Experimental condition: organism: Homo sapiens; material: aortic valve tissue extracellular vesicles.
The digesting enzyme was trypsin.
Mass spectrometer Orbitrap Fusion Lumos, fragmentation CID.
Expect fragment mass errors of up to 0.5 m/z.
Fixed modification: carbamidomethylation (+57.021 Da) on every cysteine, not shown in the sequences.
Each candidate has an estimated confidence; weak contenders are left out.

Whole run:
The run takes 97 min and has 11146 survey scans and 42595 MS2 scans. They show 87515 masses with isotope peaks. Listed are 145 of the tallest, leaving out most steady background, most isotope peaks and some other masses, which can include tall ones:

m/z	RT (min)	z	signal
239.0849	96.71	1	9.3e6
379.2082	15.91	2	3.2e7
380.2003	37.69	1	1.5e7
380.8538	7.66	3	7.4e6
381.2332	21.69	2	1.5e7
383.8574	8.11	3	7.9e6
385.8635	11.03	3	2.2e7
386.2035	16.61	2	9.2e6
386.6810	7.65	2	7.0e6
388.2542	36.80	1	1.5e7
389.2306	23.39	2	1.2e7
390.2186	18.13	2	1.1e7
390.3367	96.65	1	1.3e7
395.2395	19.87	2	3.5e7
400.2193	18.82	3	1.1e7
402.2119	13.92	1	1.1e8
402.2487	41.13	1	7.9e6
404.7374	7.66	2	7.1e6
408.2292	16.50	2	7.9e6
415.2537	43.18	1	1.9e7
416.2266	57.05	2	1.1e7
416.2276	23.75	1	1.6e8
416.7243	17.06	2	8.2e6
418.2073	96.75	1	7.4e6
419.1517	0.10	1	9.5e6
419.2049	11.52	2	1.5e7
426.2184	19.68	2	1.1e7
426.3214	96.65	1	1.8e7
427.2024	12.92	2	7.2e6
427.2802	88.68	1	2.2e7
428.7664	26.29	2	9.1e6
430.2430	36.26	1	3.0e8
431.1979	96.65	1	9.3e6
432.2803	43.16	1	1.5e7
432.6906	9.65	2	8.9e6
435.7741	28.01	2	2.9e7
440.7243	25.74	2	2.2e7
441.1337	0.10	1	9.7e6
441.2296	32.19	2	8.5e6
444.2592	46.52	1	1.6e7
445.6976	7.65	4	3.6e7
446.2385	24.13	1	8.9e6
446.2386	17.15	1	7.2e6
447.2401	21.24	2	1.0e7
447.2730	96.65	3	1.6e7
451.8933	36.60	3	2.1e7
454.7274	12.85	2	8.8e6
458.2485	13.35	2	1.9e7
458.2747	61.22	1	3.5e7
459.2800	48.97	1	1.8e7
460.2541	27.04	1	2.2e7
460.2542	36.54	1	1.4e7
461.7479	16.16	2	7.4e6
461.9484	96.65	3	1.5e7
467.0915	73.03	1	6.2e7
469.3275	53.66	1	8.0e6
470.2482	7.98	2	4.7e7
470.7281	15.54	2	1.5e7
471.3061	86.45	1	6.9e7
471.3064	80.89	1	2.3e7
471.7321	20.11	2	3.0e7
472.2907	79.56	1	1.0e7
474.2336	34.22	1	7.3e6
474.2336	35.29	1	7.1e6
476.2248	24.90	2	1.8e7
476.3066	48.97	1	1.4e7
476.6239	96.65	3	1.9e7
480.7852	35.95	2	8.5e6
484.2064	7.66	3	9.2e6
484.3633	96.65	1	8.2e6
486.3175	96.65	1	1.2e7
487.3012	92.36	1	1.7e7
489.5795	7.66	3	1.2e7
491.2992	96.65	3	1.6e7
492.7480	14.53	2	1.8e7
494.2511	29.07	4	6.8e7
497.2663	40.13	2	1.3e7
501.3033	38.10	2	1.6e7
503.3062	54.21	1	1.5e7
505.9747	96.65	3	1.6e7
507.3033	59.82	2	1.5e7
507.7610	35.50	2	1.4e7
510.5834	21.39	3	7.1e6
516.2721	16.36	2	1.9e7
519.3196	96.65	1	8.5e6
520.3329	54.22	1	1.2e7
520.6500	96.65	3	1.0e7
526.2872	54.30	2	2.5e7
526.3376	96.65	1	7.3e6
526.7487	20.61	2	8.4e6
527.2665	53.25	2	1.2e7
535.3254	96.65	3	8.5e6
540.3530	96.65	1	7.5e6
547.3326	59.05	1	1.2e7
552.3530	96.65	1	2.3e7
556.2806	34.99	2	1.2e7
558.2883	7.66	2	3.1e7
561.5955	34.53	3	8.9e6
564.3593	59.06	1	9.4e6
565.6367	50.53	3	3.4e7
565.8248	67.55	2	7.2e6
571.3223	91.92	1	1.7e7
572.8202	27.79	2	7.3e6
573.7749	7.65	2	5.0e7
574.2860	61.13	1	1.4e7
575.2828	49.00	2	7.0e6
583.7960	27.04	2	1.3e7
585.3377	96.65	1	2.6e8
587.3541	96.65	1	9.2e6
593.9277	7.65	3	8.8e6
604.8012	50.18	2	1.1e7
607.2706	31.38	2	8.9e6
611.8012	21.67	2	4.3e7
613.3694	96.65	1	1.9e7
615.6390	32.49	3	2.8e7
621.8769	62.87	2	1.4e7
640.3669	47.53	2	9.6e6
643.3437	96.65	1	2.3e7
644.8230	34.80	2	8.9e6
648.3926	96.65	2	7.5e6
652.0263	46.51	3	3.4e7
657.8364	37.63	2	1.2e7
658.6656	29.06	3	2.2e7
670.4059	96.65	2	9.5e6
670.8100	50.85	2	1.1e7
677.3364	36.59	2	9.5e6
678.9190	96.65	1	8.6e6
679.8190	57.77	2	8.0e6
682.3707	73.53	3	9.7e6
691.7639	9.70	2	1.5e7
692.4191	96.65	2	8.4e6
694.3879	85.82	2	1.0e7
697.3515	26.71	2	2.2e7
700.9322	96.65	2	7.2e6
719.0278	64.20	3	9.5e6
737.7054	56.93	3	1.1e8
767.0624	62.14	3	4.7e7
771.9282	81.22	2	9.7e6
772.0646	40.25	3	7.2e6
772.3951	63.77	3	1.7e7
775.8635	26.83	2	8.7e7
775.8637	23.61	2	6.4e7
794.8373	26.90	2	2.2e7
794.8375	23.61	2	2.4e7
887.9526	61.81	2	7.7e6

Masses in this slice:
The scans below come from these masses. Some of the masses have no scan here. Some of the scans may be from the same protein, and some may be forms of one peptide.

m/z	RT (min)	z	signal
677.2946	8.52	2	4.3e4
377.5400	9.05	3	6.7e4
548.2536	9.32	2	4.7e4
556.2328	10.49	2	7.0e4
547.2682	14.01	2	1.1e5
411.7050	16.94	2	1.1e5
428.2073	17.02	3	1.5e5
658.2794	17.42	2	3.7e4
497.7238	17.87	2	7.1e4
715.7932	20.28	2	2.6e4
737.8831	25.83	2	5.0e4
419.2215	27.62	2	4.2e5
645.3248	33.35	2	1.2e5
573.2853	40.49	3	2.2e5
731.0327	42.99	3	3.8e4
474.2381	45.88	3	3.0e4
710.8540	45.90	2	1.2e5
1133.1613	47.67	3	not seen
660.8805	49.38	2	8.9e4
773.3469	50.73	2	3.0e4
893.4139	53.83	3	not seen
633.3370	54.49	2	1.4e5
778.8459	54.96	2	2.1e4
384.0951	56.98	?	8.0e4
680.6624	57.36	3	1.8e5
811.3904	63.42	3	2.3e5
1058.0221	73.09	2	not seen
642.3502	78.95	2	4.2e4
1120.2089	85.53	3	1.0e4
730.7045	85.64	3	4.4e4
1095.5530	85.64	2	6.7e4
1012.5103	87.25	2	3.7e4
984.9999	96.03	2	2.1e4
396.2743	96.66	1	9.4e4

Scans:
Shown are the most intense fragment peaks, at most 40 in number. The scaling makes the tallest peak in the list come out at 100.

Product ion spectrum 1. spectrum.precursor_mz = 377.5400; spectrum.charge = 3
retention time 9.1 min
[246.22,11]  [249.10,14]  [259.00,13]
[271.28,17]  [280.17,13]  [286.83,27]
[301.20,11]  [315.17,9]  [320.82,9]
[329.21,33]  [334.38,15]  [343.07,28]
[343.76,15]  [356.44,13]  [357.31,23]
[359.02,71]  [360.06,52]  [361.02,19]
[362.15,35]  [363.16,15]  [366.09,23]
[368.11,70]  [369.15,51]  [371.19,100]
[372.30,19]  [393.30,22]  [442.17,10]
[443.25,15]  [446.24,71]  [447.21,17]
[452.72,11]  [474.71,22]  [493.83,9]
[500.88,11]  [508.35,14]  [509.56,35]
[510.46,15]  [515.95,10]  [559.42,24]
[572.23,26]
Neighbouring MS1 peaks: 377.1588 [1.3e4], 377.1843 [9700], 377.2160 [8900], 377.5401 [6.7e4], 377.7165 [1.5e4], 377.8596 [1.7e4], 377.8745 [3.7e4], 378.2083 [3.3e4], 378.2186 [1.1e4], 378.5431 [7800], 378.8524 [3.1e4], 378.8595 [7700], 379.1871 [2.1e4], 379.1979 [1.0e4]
Proposed sequence: KGEQELAEVK - 0.60
Source protein: Neutral amino acid transporter A (SLC1A4, P43007), if the peptide is right
What each peak is: y2 = 246.22 | y5++ = 280.17 | b5++ = 286.83 | b3 = 315.17 | b4 or b8++ = 443.25 | y4 = 446.24 | y4 isotope = 447.21 | y5 = 559.42 | b5 = 572.23

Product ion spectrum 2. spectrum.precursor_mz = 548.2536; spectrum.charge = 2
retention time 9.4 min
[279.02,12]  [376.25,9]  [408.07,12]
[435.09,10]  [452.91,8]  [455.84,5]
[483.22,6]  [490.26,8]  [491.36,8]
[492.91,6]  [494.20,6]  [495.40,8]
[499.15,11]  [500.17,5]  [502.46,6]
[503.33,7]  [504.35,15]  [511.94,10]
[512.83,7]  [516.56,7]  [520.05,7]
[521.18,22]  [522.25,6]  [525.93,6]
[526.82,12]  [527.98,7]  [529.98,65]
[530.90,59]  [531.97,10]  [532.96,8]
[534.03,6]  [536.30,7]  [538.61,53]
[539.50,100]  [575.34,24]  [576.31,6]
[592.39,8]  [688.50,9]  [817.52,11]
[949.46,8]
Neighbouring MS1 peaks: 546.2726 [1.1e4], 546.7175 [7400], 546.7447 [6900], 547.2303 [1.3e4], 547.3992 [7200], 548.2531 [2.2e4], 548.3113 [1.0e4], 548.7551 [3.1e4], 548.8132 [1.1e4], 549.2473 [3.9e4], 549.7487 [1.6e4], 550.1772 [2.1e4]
Proposed sequence: DM[Dioxidation]EIAQTQK - 0.85
Source protein: Microtubule-associated protein 4 (MAP4, P27816)
What each peak is: b2 = 279.02 | y3 = 376.25 | b3 = 408.07 | b4-H2O = 503.33 | y4 = 504.35 | b4 = 521.18 | b4 isotope = 522.25 | p-H2O++ = 539.50 | y5 = 575.34 | y5 isotope = 576.31 | b5 = 592.39 | y6 = 688.50 | y7 = 817.52 | b8 = 949.46

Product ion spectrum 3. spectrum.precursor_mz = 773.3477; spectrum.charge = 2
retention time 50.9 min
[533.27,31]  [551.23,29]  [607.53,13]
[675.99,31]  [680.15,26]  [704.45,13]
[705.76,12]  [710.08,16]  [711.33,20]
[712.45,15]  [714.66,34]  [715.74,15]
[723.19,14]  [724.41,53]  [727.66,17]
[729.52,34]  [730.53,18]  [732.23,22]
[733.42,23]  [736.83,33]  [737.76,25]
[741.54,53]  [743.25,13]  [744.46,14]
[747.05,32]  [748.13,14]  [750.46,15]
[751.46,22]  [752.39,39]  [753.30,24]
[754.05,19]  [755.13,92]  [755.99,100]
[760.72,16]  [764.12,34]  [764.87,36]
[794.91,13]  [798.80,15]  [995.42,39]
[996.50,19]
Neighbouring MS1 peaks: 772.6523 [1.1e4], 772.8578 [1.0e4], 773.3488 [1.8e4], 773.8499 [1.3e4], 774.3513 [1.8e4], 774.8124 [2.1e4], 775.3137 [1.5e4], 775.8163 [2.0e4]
Proposed sequence: SSM[Dioxidation]NVDEAFSSLAR - 0.35
Source protein: Ras-related protein Rab-13 (RAB13, P51153), if the peptide is right
What each peak is: y5 = 533.27 | b5 = 551.23 | y7 = 751.46 | p-H2O++ = 764.12 | y9 = 995.42 | y9 isotope = 996.50

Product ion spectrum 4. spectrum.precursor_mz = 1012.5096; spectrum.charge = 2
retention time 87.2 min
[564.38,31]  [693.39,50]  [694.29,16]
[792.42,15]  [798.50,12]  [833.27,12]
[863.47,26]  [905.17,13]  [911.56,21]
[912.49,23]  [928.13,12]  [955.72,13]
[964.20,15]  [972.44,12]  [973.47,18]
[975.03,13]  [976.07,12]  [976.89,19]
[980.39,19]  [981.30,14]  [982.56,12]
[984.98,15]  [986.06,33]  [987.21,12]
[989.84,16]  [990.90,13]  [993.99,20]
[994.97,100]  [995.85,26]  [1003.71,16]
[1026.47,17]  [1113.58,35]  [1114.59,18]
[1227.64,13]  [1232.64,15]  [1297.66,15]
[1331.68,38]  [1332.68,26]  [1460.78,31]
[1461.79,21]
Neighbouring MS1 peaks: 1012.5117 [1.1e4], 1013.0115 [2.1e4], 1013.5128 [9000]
Proposed sequence: ELLELEALSM[Dioxidation]AVESTGTAK - 0.40
Source protein: Major vault protein (MVP, Q14764), if the peptide is right
What each peak is: y6 = 564.38 | y7 = 693.39 | y7 isotope = 694.29 | y8 = 792.42 | b7 = 798.50 | y9 = 863.47 | b8 = 911.56 | p-H2O++ = 1003.71 | y10 = 1026.47 | y11 = 1113.58 | y11 isotope = 1114.59 | b11 = 1232.64 | y13 = 1297.66 | b12 = 1331.68 | b12 isotope = 1332.68 | b13 = 1460.78 | b13 isotope = 1461.79

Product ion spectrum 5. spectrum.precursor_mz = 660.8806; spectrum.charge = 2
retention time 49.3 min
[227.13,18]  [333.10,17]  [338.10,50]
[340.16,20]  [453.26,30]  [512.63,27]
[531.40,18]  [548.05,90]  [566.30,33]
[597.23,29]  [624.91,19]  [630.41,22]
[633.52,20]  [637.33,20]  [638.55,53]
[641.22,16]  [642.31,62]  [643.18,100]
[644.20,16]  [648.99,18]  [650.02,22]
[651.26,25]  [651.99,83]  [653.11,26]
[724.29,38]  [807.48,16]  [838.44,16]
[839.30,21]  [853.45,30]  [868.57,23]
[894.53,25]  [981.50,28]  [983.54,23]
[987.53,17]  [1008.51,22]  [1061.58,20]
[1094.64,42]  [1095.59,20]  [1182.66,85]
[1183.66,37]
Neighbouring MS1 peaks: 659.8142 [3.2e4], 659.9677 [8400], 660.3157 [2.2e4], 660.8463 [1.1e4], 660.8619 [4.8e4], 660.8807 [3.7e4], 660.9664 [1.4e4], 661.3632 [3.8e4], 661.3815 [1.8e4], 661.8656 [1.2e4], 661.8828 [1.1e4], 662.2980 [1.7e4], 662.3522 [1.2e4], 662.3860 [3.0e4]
Proposed sequence: ILLISKAEDYR - 0.99
Source protein: Insulin-like growth factor 1 receptor (IGF1R, P08069)
What each peak is: b2 = 227.13 | y2 = 338.10 | b3 = 340.16 | y3 or b4 = 453.26 | y9++ = 548.05 | p-H2O++ = 651.99 | b8 or y7 = 868.57 | y8 = 981.50 | b9 = 983.54 | y9 = 1094.64 | y9 isotope = 1095.59

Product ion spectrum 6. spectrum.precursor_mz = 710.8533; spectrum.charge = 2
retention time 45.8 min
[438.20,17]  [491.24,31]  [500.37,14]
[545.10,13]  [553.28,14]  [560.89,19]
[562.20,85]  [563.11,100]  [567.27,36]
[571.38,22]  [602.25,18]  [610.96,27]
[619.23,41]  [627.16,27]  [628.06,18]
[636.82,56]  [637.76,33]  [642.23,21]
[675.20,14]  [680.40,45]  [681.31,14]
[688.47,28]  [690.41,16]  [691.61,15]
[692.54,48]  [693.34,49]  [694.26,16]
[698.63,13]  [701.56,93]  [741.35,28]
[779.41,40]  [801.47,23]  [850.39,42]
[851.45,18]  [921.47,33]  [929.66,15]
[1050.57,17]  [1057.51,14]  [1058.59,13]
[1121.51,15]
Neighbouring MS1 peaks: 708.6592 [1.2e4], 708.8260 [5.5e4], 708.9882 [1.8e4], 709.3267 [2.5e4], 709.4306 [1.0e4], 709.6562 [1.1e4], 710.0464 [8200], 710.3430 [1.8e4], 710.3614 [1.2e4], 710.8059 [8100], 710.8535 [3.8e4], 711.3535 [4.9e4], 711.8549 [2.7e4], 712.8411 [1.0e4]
Proposed sequence: IGEAEAAVIEAM[Dioxidation]GK - 0.85
Source protein: Flotillin-2 (FLOT2, Q14254)
What each peak is: y4 = 438.20 | b5 = 500.37 | b6-H2O = 553.28 | y5 = 567.27 | b6 = 571.38 | b7 = 642.23 | y6 = 680.40 | y6 isotope = 681.31 | p-H2O++ = 701.56 | b8 = 741.35 | y7 = 779.41 | y8 = 850.39 | y8 isotope = 851.45 | y9 = 921.47 | y10 = 1050.57 | y11 = 1121.51

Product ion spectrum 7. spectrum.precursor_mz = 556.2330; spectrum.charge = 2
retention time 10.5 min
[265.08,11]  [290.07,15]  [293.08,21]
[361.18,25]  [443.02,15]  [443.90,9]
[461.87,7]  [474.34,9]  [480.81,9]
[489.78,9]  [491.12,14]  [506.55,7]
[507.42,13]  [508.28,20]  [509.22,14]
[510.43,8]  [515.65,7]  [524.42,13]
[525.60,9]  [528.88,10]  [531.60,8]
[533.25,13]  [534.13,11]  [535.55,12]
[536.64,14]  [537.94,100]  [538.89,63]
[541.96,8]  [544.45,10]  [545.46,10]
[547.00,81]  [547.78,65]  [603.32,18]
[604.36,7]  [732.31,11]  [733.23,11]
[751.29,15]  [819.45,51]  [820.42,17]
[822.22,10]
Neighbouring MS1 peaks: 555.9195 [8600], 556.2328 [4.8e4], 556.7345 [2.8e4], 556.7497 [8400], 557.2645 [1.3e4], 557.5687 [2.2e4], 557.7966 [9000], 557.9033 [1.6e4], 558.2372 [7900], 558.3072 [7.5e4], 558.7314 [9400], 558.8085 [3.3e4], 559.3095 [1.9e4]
Proposed sequence: M[Dioxidation]ESEELADR - 0.90
Source protein: Ectonucleoside triphosphate diphosphohydrolase 1 (ENTPD1, P49961)
What each peak is: a2 = 265.08 | y2 = 290.07 | b2 = 293.08 | y3 = 361.18 | y4 = 474.34 | b4-H2O = 491.12 | p-H2O++ = 547.00 | y5 = 603.32 | y5 isotope = 604.36 | y6 = 732.31 | b6 = 751.29 | y7 = 819.45 | y7 isotope = 820.42 | b7 = 822.22

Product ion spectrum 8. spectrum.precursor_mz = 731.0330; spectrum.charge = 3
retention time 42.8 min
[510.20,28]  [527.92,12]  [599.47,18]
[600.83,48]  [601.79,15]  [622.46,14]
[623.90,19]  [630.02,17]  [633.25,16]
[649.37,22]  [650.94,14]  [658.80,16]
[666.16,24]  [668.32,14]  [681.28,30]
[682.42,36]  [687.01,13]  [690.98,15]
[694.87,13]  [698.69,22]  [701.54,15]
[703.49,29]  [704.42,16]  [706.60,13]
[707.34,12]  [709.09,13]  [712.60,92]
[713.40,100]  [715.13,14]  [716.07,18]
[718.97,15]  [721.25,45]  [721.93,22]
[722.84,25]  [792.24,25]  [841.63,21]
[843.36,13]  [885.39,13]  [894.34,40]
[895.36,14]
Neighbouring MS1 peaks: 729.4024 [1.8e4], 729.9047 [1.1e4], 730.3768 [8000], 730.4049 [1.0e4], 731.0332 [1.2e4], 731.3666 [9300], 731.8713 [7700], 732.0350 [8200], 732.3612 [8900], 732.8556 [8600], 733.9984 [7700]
Proposed sequence: no confident match

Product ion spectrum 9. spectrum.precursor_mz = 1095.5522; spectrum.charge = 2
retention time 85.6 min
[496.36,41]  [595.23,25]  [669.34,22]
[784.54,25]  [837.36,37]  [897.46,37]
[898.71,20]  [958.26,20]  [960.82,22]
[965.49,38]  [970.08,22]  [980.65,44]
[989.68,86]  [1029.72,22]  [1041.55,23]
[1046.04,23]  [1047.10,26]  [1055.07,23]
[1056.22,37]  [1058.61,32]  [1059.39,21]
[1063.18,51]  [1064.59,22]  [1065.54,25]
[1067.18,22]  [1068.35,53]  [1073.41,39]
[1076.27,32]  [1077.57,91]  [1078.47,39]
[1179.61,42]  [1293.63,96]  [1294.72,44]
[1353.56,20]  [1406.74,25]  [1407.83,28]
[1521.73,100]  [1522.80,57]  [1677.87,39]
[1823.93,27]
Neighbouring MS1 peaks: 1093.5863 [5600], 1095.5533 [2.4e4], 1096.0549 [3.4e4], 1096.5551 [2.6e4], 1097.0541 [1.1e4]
Proposed sequence: VIQGDGVDINTLQEIVEGM[Dioxidation]K - 0.85
Source protein: Nicotinamide phosphoribosyltransferase (NAMPT, P43490)
What each peak is: y4 or b5-NH3 = 496.36 | y5 = 595.23 | b7 = 669.34 | b8 = 784.54 | y7 = 837.36 | b9 = 897.46 | y8 = 965.49 | y18++ = 989.68 | y19++ = 1046.04 | y10 = 1179.61 | y11 = 1293.63 | y11 isotope = 1294.72 | b13 = 1353.56 | y12 = 1406.74 | y13 = 1521.73 | y13 isotope = 1522.80 | y15 = 1677.87 | b17 = 1823.93

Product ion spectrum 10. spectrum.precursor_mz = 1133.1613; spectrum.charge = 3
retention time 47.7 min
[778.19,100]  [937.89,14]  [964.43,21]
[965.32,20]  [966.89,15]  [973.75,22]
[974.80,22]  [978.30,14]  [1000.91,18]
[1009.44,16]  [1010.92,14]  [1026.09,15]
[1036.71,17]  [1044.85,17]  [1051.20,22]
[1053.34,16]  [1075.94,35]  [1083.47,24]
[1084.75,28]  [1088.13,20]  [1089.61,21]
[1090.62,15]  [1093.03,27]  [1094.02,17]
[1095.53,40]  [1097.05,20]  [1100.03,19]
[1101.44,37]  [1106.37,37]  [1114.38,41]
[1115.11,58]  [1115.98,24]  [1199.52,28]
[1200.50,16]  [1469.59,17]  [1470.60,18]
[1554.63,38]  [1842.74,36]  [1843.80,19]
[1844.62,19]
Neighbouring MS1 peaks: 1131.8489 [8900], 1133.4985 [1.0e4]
Proposed sequence: ASDPDEAGGPEGSEAVQSGTPEEPEPELEAEASK as its M+1 isotope - 0.35; or ASDPDEAGGPEGSEAVQ[Deamidated]SGTPEEPEPELEAEASK - 0.15
The extra dalton could be deamidation or an isotope peak.
Source protein: Nucleolar protein 3 (NOL3, O60936), if the peptide is right
What each peak is (top candidate): y14++ = 778.19 | y18++ = 964.43 | b12 = 1083.47 | y21++ = 1114.38 | y11 = 1199.52 | y11 isotope = 1200.50 | b16 = 1469.59 | b16 isotope = 1470.60 | y14 = 1554.63 | b20 = 1842.74 | b20 isotope = 1843.80

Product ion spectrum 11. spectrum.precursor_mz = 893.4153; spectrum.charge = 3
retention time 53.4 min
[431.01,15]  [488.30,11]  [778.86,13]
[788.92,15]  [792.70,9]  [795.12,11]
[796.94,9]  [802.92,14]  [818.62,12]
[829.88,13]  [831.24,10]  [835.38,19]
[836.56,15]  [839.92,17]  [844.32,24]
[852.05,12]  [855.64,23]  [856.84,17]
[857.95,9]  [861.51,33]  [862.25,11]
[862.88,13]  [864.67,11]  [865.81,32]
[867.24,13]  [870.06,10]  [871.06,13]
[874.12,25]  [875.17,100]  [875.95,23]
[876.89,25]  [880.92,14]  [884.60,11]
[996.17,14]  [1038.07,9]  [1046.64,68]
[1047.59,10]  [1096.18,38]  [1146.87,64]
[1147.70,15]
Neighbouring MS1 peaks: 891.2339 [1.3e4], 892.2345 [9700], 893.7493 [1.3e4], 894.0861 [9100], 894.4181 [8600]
Proposed sequence: unassigned

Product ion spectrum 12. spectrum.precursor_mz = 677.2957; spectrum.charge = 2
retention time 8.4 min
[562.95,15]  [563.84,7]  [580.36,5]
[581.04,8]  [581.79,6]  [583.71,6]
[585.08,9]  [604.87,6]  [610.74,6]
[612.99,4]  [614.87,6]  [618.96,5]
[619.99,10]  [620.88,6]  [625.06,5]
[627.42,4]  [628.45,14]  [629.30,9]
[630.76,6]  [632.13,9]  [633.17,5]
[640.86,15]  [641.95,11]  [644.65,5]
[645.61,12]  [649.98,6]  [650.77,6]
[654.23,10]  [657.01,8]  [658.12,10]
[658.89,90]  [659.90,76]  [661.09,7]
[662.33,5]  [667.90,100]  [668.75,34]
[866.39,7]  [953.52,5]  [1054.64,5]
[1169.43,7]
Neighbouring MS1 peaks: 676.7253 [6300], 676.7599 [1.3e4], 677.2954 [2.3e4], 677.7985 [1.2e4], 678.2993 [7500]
Proposed sequence: AIDTSGM[Oxidation]EEQEK - 0.99
Source protein: Protein EFR3 homolog A (EFR3A, Q14156)
What each peak is: p-H2O++ = 667.90 | y7 = 866.39 | y8 = 953.52 | y10 = 1169.43

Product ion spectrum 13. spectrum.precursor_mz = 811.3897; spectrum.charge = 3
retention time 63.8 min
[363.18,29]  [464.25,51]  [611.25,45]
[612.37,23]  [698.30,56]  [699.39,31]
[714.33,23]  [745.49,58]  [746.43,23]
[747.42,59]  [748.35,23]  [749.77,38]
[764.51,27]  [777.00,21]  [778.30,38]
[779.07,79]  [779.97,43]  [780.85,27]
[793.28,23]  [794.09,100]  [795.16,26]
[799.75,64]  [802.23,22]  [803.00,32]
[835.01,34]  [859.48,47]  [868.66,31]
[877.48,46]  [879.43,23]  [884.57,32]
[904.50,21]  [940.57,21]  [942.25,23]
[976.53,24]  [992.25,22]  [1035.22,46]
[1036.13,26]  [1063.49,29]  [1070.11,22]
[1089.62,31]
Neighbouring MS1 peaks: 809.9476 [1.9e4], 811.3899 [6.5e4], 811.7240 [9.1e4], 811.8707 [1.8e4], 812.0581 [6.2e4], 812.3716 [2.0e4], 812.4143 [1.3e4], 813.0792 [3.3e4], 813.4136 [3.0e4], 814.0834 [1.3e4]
Proposed sequence: M[Dioxidation]TVSTLVLGEGATEAEISM[Oxidation]TSTR - 0.65
Source protein: Protein AMBP (AMBP, P02760), if the peptide is right
What each peak is: y3 = 363.18 | y4 = 464.25 | y5 = 611.25 | y5 isotope = 612.37 | y6 = 698.30 | y6 isotope = 699.39 | y14++ = 749.77 | b7 = 764.51 | y15++ = 778.30 | y7-H2O = 793.28 | y16++ = 835.01 | b8 = 877.48 | y17++ = 884.57 | y8 = 940.57 | y20++ = 1035.22 | b10 = 1063.49 | b21-H2O++ = 1070.11

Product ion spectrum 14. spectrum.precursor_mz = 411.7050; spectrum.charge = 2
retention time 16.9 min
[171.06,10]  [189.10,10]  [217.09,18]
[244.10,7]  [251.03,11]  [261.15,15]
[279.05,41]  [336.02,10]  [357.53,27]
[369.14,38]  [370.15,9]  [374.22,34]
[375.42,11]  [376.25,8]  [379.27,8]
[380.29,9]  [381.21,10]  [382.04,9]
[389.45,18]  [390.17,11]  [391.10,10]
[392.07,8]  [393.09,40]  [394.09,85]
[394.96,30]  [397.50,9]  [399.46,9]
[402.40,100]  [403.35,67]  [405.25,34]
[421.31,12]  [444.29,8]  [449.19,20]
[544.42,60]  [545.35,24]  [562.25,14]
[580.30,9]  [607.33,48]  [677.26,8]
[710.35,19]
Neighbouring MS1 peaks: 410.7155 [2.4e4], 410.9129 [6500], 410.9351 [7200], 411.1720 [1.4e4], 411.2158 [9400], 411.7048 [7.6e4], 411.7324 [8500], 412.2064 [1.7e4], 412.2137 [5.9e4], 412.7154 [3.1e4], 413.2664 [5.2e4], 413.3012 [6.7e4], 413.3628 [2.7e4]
Proposed sequence: DM[Dioxidation]GILNK - 0.85
Source protein: Collagenase ColH (colH, Q46085, Hathewaya histolytica)
What each peak is: a2 = 251.03 | y2 = 261.15 | b2 = 279.05 | b3 = 336.02 | y3 = 374.22 | y3 isotope = 375.42 | p-H2O++ = 402.40 | b4 = 449.19 | y5 = 544.42 | y5 isotope = 545.35 | b5 = 562.25

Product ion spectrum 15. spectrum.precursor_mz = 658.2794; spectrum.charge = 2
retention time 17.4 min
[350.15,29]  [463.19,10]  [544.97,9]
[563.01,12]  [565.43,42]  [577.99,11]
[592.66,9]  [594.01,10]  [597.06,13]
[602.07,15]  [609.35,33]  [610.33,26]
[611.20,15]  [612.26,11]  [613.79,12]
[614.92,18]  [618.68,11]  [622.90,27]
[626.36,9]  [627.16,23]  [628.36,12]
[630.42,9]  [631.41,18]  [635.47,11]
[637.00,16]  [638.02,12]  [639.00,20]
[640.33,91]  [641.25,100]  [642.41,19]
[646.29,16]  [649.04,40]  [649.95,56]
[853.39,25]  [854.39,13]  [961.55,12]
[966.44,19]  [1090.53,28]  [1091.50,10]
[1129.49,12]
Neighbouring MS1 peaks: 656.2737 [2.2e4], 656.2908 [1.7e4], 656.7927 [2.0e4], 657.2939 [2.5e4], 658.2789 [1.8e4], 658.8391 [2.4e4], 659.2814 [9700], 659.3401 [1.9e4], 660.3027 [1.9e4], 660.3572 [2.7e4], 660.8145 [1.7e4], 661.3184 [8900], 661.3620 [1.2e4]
Proposed sequence: SVM[Dioxidation]IDEDM[Oxidation]TAR - 0.90
Source protein: Scaffold protein ILK (ILK, Q13418)
What each peak is: b3 = 350.15 | b4 = 463.19 | y9++ = 565.43 | y5 = 609.35 | y10++ = 614.92 | p-H2O++ = 649.04 | y7 = 853.39 | y7 isotope = 854.39 | y8 = 966.44 | y9 = 1129.49

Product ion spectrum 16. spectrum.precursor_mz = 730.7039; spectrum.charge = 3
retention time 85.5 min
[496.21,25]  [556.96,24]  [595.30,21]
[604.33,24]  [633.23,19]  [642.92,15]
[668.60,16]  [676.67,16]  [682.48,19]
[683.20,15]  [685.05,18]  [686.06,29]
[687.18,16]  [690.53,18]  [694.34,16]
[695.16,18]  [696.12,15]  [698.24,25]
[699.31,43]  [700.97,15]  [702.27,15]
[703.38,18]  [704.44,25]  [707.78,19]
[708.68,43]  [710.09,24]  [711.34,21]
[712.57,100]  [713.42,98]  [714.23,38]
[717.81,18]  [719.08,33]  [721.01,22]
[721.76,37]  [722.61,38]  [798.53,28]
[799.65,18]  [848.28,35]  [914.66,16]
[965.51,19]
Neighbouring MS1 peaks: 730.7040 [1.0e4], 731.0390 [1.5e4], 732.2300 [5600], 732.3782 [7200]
Proposed sequence: VIQGDGVDINTLQEIVEGM[Dioxidation]K - 0.35
Source protein: Nicotinamide phosphoribosyltransferase (NAMPT, P43490), if the peptide is right
What each peak is: y4 = 496.21 | b11++ = 556.96 | y5 = 595.30 | y6 = 708.68 | b15++ = 798.53 | b16++ = 848.28 | y8 = 965.51

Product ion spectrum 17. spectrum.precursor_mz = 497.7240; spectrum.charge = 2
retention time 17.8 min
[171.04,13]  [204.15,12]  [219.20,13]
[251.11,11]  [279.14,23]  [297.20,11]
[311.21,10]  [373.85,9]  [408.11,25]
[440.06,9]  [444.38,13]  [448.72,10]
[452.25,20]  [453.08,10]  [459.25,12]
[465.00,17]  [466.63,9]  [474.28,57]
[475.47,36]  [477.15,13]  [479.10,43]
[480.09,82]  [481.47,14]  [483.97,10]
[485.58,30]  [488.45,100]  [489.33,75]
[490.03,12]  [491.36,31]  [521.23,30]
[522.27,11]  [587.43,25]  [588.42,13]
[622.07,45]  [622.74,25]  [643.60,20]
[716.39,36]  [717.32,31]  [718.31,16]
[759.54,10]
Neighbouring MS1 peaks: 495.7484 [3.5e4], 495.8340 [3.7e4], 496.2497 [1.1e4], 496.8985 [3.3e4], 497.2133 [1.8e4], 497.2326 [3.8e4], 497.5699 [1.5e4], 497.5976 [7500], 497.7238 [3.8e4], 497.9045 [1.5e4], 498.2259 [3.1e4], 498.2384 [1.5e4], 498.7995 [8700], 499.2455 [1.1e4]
Proposed sequence: DM[Dioxidation]ELPTEK - 0.90
Source protein: Microtubule-associated protein 4 (MAP4, P27816)
What each peak is: a2 = 251.11 | b2 = 279.14 | b3 = 408.11 | y4 = 474.28 | p-H2O++ = 488.45 | b4 = 521.23 | b4 isotope = 522.27 | y5 = 587.43 | y6 = 716.39

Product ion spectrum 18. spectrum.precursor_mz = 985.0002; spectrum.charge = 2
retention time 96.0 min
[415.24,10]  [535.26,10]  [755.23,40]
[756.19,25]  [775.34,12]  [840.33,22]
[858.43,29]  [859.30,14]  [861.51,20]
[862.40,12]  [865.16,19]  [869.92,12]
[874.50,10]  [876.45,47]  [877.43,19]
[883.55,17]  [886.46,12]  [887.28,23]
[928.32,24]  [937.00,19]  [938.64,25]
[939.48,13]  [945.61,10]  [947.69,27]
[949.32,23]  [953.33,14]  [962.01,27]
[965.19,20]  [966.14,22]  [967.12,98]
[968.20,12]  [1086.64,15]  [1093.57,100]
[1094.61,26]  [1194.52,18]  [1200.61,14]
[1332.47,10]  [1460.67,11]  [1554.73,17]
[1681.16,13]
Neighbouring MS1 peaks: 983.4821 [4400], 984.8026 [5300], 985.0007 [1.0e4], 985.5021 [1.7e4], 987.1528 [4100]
Proposed sequence: STLITDGSTPINLFNTAFG - 0.90
Source protein: Major vault protein (MVP, Q14764)
What each peak is: b4 = 415.24 | b8 = 775.34 | b9-H2O = 858.43 | b9-H2O isotope = 859.30 | b9 = 876.45 | b9 isotope = 877.43 | y8 = 883.55 | b11 = 1086.64 | y10 = 1093.57 | y10 isotope = 1094.61 | y11 = 1194.52 | b12 = 1200.61 | b14 = 1460.67 | y15 = 1554.73

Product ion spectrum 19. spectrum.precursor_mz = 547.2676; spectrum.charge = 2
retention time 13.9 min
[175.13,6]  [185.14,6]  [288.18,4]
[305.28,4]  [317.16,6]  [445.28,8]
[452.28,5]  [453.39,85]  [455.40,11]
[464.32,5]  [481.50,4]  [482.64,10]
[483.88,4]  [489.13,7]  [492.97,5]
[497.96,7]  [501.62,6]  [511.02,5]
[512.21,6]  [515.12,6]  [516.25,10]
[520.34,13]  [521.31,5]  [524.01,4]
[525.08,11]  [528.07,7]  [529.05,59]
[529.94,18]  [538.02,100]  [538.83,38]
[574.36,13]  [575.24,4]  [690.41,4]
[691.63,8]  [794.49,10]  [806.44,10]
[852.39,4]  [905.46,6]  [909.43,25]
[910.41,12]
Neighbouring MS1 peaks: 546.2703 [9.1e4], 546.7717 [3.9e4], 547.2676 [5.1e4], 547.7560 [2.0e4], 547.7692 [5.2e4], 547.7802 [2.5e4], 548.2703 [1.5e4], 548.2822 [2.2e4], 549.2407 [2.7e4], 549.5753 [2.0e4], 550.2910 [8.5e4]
Proposed sequence: IADGYEQAAR - 0.99
Source protein: T-complex protein 1 subunit epsilon (CCT5, P48643)
What each peak is: y1 = 175.13 | b2 = 185.14 | y3 = 317.16 | y4 = 445.28 | y8++ = 455.40 | b5 = 520.34 | b5 isotope = 521.31 | p-H2O++ = 538.02 | y5 = 574.36 | y5 isotope = 575.24 | y7 = 794.49 | y8 = 909.43 | y8 isotope = 910.41

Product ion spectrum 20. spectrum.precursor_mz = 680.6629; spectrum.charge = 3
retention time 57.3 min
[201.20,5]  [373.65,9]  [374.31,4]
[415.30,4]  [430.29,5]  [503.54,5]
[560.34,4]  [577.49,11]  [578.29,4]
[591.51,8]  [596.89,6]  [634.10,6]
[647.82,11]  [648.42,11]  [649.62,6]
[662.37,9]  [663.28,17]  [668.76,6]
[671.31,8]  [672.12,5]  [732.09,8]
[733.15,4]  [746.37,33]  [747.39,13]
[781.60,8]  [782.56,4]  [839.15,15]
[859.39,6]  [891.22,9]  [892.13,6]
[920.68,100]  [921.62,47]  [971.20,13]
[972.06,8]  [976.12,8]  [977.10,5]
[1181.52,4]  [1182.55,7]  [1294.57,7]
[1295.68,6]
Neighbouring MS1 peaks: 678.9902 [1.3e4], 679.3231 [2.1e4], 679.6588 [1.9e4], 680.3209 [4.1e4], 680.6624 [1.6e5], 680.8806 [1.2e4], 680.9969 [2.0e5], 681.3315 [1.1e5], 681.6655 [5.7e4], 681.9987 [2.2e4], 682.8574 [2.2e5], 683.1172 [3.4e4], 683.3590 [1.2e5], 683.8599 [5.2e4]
Proposed sequence: VTYDVVFHGYLPNEGDSK - 0.90
Source protein: Collagenase ColH (colH, Q46085, Hathewaya histolytica)
What each peak is: b2 = 201.20 | y7++ = 373.65 | y8++ = 430.29 | b5-H2O = 560.34 | b10++ = 591.51 | b11++ or y17+++ = 647.82 | y13++ = 732.09 | y7 = 746.37 | y7 isotope = 747.39 | y14++ = 781.60 | y15++ = 839.15 | y8 = 859.39 | y16++ = 920.68 | y17++ = 971.20 | b10 = 1181.52 | b11 = 1294.57 | b11 isotope = 1295.68

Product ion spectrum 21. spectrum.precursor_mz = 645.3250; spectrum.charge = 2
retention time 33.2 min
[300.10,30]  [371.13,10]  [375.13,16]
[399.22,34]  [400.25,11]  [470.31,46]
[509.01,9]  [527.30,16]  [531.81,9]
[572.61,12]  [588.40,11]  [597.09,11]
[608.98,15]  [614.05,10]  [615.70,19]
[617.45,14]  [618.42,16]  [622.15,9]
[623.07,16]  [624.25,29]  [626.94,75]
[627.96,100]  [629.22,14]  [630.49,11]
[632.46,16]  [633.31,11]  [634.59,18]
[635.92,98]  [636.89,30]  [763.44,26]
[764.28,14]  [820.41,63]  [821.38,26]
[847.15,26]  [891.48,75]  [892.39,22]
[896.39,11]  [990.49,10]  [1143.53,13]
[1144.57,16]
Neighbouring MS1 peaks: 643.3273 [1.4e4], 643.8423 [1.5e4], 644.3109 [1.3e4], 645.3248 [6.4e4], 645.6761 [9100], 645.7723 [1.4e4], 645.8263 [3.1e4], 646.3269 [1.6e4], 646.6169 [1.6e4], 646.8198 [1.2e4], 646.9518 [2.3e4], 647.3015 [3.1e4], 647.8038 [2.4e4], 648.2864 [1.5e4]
Proposed sequence: DLAVAGPEM[Dioxidation]QVK - 0.85
Source protein: Major vault protein (MVP, Q14764)
What each peak is: b3 = 300.10 | b4 = 399.22 | b4 isotope = 400.25 | b5 = 470.31 | b6 = 527.30 | b7 = 624.25 | p-H2O++ = 635.92 | y6 = 763.44 | y6 isotope = 764.28 | y7 = 820.41 | y7 isotope = 821.38 | y8 = 891.48 | y8 isotope = 892.39 | y9 = 990.49 | b11 = 1143.53

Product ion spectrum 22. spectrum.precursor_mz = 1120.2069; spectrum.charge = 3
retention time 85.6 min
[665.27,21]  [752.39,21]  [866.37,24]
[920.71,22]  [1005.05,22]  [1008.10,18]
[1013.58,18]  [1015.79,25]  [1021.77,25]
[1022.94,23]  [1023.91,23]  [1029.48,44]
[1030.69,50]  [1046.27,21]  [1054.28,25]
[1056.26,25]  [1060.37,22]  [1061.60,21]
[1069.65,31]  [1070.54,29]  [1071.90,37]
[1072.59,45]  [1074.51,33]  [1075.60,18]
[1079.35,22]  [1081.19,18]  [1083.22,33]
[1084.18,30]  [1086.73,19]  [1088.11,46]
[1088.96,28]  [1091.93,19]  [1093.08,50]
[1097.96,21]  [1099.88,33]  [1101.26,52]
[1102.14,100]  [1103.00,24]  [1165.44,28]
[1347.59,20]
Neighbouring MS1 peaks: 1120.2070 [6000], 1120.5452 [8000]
Proposed sequence: VYGIDKPLEEGN[Deamidated]PDDILTM[Oxidation]VIYNSPEEYK - 0.50; or VYGIDKPLEEGNPDDILTM[Oxidation]VIYNSPEEYK as its M+1 isotope - 0.25
The extra dalton could be deamidation or an isotope peak.
Source protein: Collagenase ColH (colH, Q46085, Hathewaya histolytica), if the peptide is right
What each peak is (top candidate): y5 = 665.27 | y6 = 752.39 | y7 = 866.37 | y8 = 1029.48 | y18++ = 1079.35 | b24++ = 1347.59

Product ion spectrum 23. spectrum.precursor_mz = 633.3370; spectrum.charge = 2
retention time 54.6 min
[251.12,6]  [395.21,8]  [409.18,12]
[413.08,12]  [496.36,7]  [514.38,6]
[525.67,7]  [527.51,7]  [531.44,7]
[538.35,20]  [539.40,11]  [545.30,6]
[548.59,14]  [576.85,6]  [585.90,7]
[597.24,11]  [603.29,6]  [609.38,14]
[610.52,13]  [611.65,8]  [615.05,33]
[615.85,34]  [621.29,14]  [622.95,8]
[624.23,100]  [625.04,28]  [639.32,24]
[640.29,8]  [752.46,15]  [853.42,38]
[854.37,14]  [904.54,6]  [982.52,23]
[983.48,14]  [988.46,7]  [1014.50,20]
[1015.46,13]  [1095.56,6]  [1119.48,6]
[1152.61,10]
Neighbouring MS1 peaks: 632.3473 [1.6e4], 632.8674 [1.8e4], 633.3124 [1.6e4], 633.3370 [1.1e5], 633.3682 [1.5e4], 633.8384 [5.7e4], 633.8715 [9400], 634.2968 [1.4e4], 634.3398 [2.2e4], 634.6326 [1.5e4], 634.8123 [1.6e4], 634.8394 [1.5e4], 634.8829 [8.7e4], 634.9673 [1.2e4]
Proposed sequence: IGIETLTEVM[Dioxidation]K - 0.80
Source protein: Collagenase ColH (colH, Q46085, Hathewaya histolytica), if the peptide is right
What each peak is: b4-H2O = 395.21 | y3 = 409.18 | b5-H2O = 496.36 | b5 = 514.38 | y4 = 538.35 | y9++ = 548.59 | y10++ = 576.85 | b6-H2O = 609.38 | y5-H2O = 621.29 | p-H2O++ = 624.23 | y5 = 639.32 | y5 isotope = 640.29 | y6 = 752.46 | y7 = 853.42 | y7 isotope = 854.37 | y8 = 982.52 | y8 isotope = 983.48 | y9 = 1095.56 | b10 = 1119.48 | y10 = 1152.61

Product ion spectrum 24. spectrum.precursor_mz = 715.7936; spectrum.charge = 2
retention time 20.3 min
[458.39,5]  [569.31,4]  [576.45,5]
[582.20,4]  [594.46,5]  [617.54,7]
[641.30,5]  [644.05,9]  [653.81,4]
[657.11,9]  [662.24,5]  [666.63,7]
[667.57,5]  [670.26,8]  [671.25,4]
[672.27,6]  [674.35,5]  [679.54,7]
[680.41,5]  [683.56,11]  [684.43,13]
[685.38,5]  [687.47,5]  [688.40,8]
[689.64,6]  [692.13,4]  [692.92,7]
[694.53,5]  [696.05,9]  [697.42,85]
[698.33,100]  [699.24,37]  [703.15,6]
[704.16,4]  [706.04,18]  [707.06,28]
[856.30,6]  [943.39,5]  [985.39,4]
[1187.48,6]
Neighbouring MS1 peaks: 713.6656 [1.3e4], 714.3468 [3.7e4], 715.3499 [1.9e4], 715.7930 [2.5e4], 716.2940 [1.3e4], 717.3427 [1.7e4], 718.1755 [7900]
Proposed sequence: GSVSDEEM[Dioxidation]M[Oxidation]ELR - 0.40
Source protein: Plastin-2 (LCP1, P13796), if the peptide is right
What each peak is: y9++ = 594.46 | y10++ = 644.05 | p-H2O++ = 707.06 | y6 = 856.30 | y7 = 985.39 | y9 = 1187.48

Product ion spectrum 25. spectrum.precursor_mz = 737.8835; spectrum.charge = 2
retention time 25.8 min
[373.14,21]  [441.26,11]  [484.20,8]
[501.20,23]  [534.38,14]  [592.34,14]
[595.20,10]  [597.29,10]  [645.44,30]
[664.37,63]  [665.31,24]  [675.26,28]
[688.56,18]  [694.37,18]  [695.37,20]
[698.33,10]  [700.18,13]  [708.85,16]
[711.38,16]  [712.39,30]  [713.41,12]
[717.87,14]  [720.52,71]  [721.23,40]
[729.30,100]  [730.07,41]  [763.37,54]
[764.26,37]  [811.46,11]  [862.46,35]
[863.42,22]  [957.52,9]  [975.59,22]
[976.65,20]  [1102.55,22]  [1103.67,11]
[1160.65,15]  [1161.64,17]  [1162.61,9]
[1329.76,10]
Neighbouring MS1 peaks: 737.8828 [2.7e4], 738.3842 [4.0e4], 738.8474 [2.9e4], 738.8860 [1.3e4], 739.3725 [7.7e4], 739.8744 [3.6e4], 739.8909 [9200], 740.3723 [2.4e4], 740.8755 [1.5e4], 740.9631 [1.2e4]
Proposed sequence: VSQGQLVVM[Dioxidation]QPEK - 0.90
Source protein: Protein disulfide-isomerase A4 (PDIA4, P13667)
What each peak is: y3 = 373.14 | y4-NH3 = 484.20 | y4 = 501.20 | y5 = 664.37 | y5 isotope = 665.31 | y12++ = 688.56 | b7-H2O = 694.37 | b7-NH3 = 695.37 | b7 = 712.39 | b7 isotope = 713.41 | p-H2O++ = 729.30 | y6 = 763.37 | b8 = 811.46 | y7 = 862.46 | y7 isotope = 863.42 | b9-NH3 or y8-H2O = 957.52 | y8 = 975.59 | b10 = 1102.55 | y10 = 1160.65

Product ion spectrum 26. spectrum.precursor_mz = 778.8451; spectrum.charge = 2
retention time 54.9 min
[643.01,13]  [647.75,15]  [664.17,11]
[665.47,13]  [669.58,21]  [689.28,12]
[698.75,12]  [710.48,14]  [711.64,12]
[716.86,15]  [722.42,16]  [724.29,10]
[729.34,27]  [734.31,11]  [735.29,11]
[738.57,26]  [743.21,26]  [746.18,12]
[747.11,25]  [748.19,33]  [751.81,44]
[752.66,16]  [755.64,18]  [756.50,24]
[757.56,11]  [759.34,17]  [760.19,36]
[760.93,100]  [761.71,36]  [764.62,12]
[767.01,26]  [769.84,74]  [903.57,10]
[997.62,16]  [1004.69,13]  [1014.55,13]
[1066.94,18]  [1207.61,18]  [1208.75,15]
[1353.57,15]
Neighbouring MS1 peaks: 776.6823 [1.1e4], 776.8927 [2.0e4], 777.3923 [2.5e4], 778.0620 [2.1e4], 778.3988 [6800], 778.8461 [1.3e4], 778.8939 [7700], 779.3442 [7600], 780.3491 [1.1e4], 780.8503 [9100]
Proposed sequence: DM[Oxidation]SPLSETEM[Dioxidation]ALGK - 0.30
Source protein: Microtubule-associated protein 4 (MAP4, P27816), if the peptide is right
What each peak is: p-H2O++ = 769.84 | y9 = 997.62 | y11 = 1207.61 | y11 isotope = 1208.75 | b12 = 1353.57

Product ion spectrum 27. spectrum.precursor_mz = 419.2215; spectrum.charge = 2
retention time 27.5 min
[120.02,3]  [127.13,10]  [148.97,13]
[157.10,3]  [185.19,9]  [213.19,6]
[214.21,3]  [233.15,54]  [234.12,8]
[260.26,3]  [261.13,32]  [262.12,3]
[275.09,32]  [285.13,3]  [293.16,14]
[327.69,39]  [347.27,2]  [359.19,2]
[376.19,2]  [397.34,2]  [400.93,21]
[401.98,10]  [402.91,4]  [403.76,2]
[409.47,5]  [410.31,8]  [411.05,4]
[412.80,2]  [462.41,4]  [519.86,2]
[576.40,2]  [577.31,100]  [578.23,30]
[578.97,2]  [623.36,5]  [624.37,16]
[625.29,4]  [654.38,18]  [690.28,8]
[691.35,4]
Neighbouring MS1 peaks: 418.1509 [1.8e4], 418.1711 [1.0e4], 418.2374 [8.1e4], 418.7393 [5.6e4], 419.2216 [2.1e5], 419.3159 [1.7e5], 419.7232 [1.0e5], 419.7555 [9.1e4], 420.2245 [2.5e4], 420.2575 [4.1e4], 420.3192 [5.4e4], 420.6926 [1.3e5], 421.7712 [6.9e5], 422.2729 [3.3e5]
Proposed sequence: FIDDSLK - 0.99
Source protein: Collagenase ColH (colH, Q46085, Hathewaya histolytica)
What each peak is: a2 = 233.15 | y2 = 260.26 | b2 = 261.13 | y3 = 347.27 | b3-NH3 = 359.19 | b3 = 376.19 | p-H2O++ = 410.31 | y5 = 577.31 | y6 = 690.28 | b6 = 691.35

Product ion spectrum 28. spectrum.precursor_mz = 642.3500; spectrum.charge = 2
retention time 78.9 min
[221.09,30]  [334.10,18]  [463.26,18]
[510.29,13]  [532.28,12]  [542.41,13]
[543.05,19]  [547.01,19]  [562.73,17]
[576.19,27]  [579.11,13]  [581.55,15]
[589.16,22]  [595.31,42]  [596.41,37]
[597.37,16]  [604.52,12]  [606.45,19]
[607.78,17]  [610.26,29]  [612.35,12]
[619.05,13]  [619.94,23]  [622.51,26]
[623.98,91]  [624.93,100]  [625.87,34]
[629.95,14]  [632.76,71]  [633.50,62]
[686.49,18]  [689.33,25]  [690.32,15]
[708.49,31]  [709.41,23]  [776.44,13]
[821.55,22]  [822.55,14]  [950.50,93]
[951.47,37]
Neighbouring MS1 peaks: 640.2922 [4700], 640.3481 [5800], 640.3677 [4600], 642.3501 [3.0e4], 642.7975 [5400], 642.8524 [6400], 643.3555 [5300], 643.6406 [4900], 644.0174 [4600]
Proposed sequence: M[Dioxidation]GIEILSFTIK - 0.90
Source protein: Flotillin-2 (FLOT2, Q14254)
What each peak is: b2 = 221.09 | b3 = 334.10 | b4 = 463.26 | y9++ = 532.28 | b5 = 576.19 | y5 = 595.31 | p-H2O++ = 633.50 | b6 = 689.33 | y6 = 708.49 | b7 = 776.44 | y7 = 821.55 | y7 isotope = 822.55 | y8 = 950.50 | y8 isotope = 951.47

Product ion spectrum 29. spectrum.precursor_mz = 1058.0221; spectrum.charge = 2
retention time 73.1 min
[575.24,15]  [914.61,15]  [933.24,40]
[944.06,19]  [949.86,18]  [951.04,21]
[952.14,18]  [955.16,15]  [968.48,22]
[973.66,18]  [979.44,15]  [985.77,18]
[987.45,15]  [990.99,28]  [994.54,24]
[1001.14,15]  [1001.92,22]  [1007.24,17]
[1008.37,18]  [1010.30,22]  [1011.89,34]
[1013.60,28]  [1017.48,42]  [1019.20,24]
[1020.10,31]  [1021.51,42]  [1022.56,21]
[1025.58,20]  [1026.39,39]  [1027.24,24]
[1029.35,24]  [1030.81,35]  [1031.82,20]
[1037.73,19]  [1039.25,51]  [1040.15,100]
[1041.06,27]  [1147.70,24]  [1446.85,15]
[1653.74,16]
Proposed sequence: AVIGSTYM[Dioxidation]LTQDEVLWEK - 0.40
Source protein: Major vault protein (MVP, Q14764), if the peptide is right
What each peak is: y4 = 575.24 | b9 = 968.48 | y17-H2O++ = 1013.60 | y8-NH3 = 1029.35 | y9 = 1147.70 | b15 = 1653.74

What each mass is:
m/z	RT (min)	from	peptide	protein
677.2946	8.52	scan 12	AIDTSGM[Oxidation]EEQEK	EFR3A
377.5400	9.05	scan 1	KGEQELAEVK (uncertain)	SLC1A4, if the peptide is right
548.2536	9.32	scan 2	DM[Dioxidation]EIAQTQK	MAP4
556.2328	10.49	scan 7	M[Dioxidation]ESEELADR	ENTPD1
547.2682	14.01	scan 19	IADGYEQAAR	CCT5
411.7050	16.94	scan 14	DM[Dioxidation]GILNK	colH
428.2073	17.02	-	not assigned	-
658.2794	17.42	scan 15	SVM[Dioxidation]IDEDM[Oxidation]TAR	ILK
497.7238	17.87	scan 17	DM[Dioxidation]ELPTEK	MAP4
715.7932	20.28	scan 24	GSVSDEEM[Dioxidation]M[Oxidation]ELR (only a guess)	LCP1, if the peptide is right
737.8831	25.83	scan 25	VSQGQLVVM[Dioxidation]QPEK	PDIA4
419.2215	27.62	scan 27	FIDDSLK	colH
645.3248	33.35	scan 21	DLAVAGPEM[Dioxidation]QVK	MVP
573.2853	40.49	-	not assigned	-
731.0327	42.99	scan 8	not assigned	-
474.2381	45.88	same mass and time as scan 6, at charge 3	IGEAEAAVIEAM[Dioxidation]GK	FLOT2
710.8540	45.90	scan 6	IGEAEAAVIEAM[Dioxidation]GK	FLOT2
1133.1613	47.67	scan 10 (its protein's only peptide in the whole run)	ASDPDEAGGPEGSEAVQSGTPEEPEPELEAEASK as its M+1 isotope (only a guess)	NOL3, if the peptide is right (rests on one peptide)
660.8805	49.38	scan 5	ILLISKAEDYR	IGF1R
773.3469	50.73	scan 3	SSM[Dioxidation]NVDEAFSSLAR (only a guess)	RAB13, if the peptide is right
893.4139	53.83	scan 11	not assigned	-
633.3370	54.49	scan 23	IGIETLTEVM[Dioxidation]K (uncertain)	colH, if the peptide is right
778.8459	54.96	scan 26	DM[Oxidation]SPLSETEM[Dioxidation]ALGK (only a guess)	MAP4, if the peptide is right
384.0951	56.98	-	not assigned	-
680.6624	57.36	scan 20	VTYDVVFHGYLPNEGDSK	colH
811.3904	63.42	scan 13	M[Dioxidation]TVSTLVLGEGATEAEISM[Oxidation]TSTR (uncertain)	AMBP, if the peptide is right
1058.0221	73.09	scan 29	AVIGSTYM[Dioxidation]LTQDEVLWEK (only a guess)	MVP, if the peptide is right
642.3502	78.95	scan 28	M[Dioxidation]GIEILSFTIK	FLOT2
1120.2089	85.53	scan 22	VYGIDKPLEEGN[Deamidated]PDDILTM[Oxidation]VIYNSPEEYK (uncertain)	colH, if the peptide is right
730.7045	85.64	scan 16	VIQGDGVDINTLQEIVEGM[Dioxidation]K (only a guess)	NAMPT, if the peptide is right
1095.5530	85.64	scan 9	VIQGDGVDINTLQEIVEGM[Dioxidation]K	NAMPT
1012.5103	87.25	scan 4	ELLELEALSM[Dioxidation]AVESTGTAK (only a guess)	MVP, if the peptide is right
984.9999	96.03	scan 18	STLITDGSTPINLFNTAFG	MVP
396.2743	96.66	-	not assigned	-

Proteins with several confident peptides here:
- Scans 2 and 17: 2 peptides of Microtubule-associated protein 4 (MAP4, P27816). These scans cover residues 305-312 and 591-599 of its 1152 residues. Scan 26 may belong here too.
- Scans 6 and 28: 2 peptides of Flotillin-2 (FLOT2, Q14254). These scans cover residues 145-155 and 322-335 of its 428 residues.
- Scans 14, 20 and 27: 3 peptides of Collagenase ColH (colH, Q46085, Hathewaya histolytica). These scans cover residues 552-558, 673-679 and 707-724 of its 1021 residues. Scans 22 and 23 may belong here too.
- Scans 18 and 21: 2 peptides of Major vault protein (MVP, Q14764). These scans cover residues 809-820 and 829-847 of its 893 residues. Scans 4 and 29 may belong here too.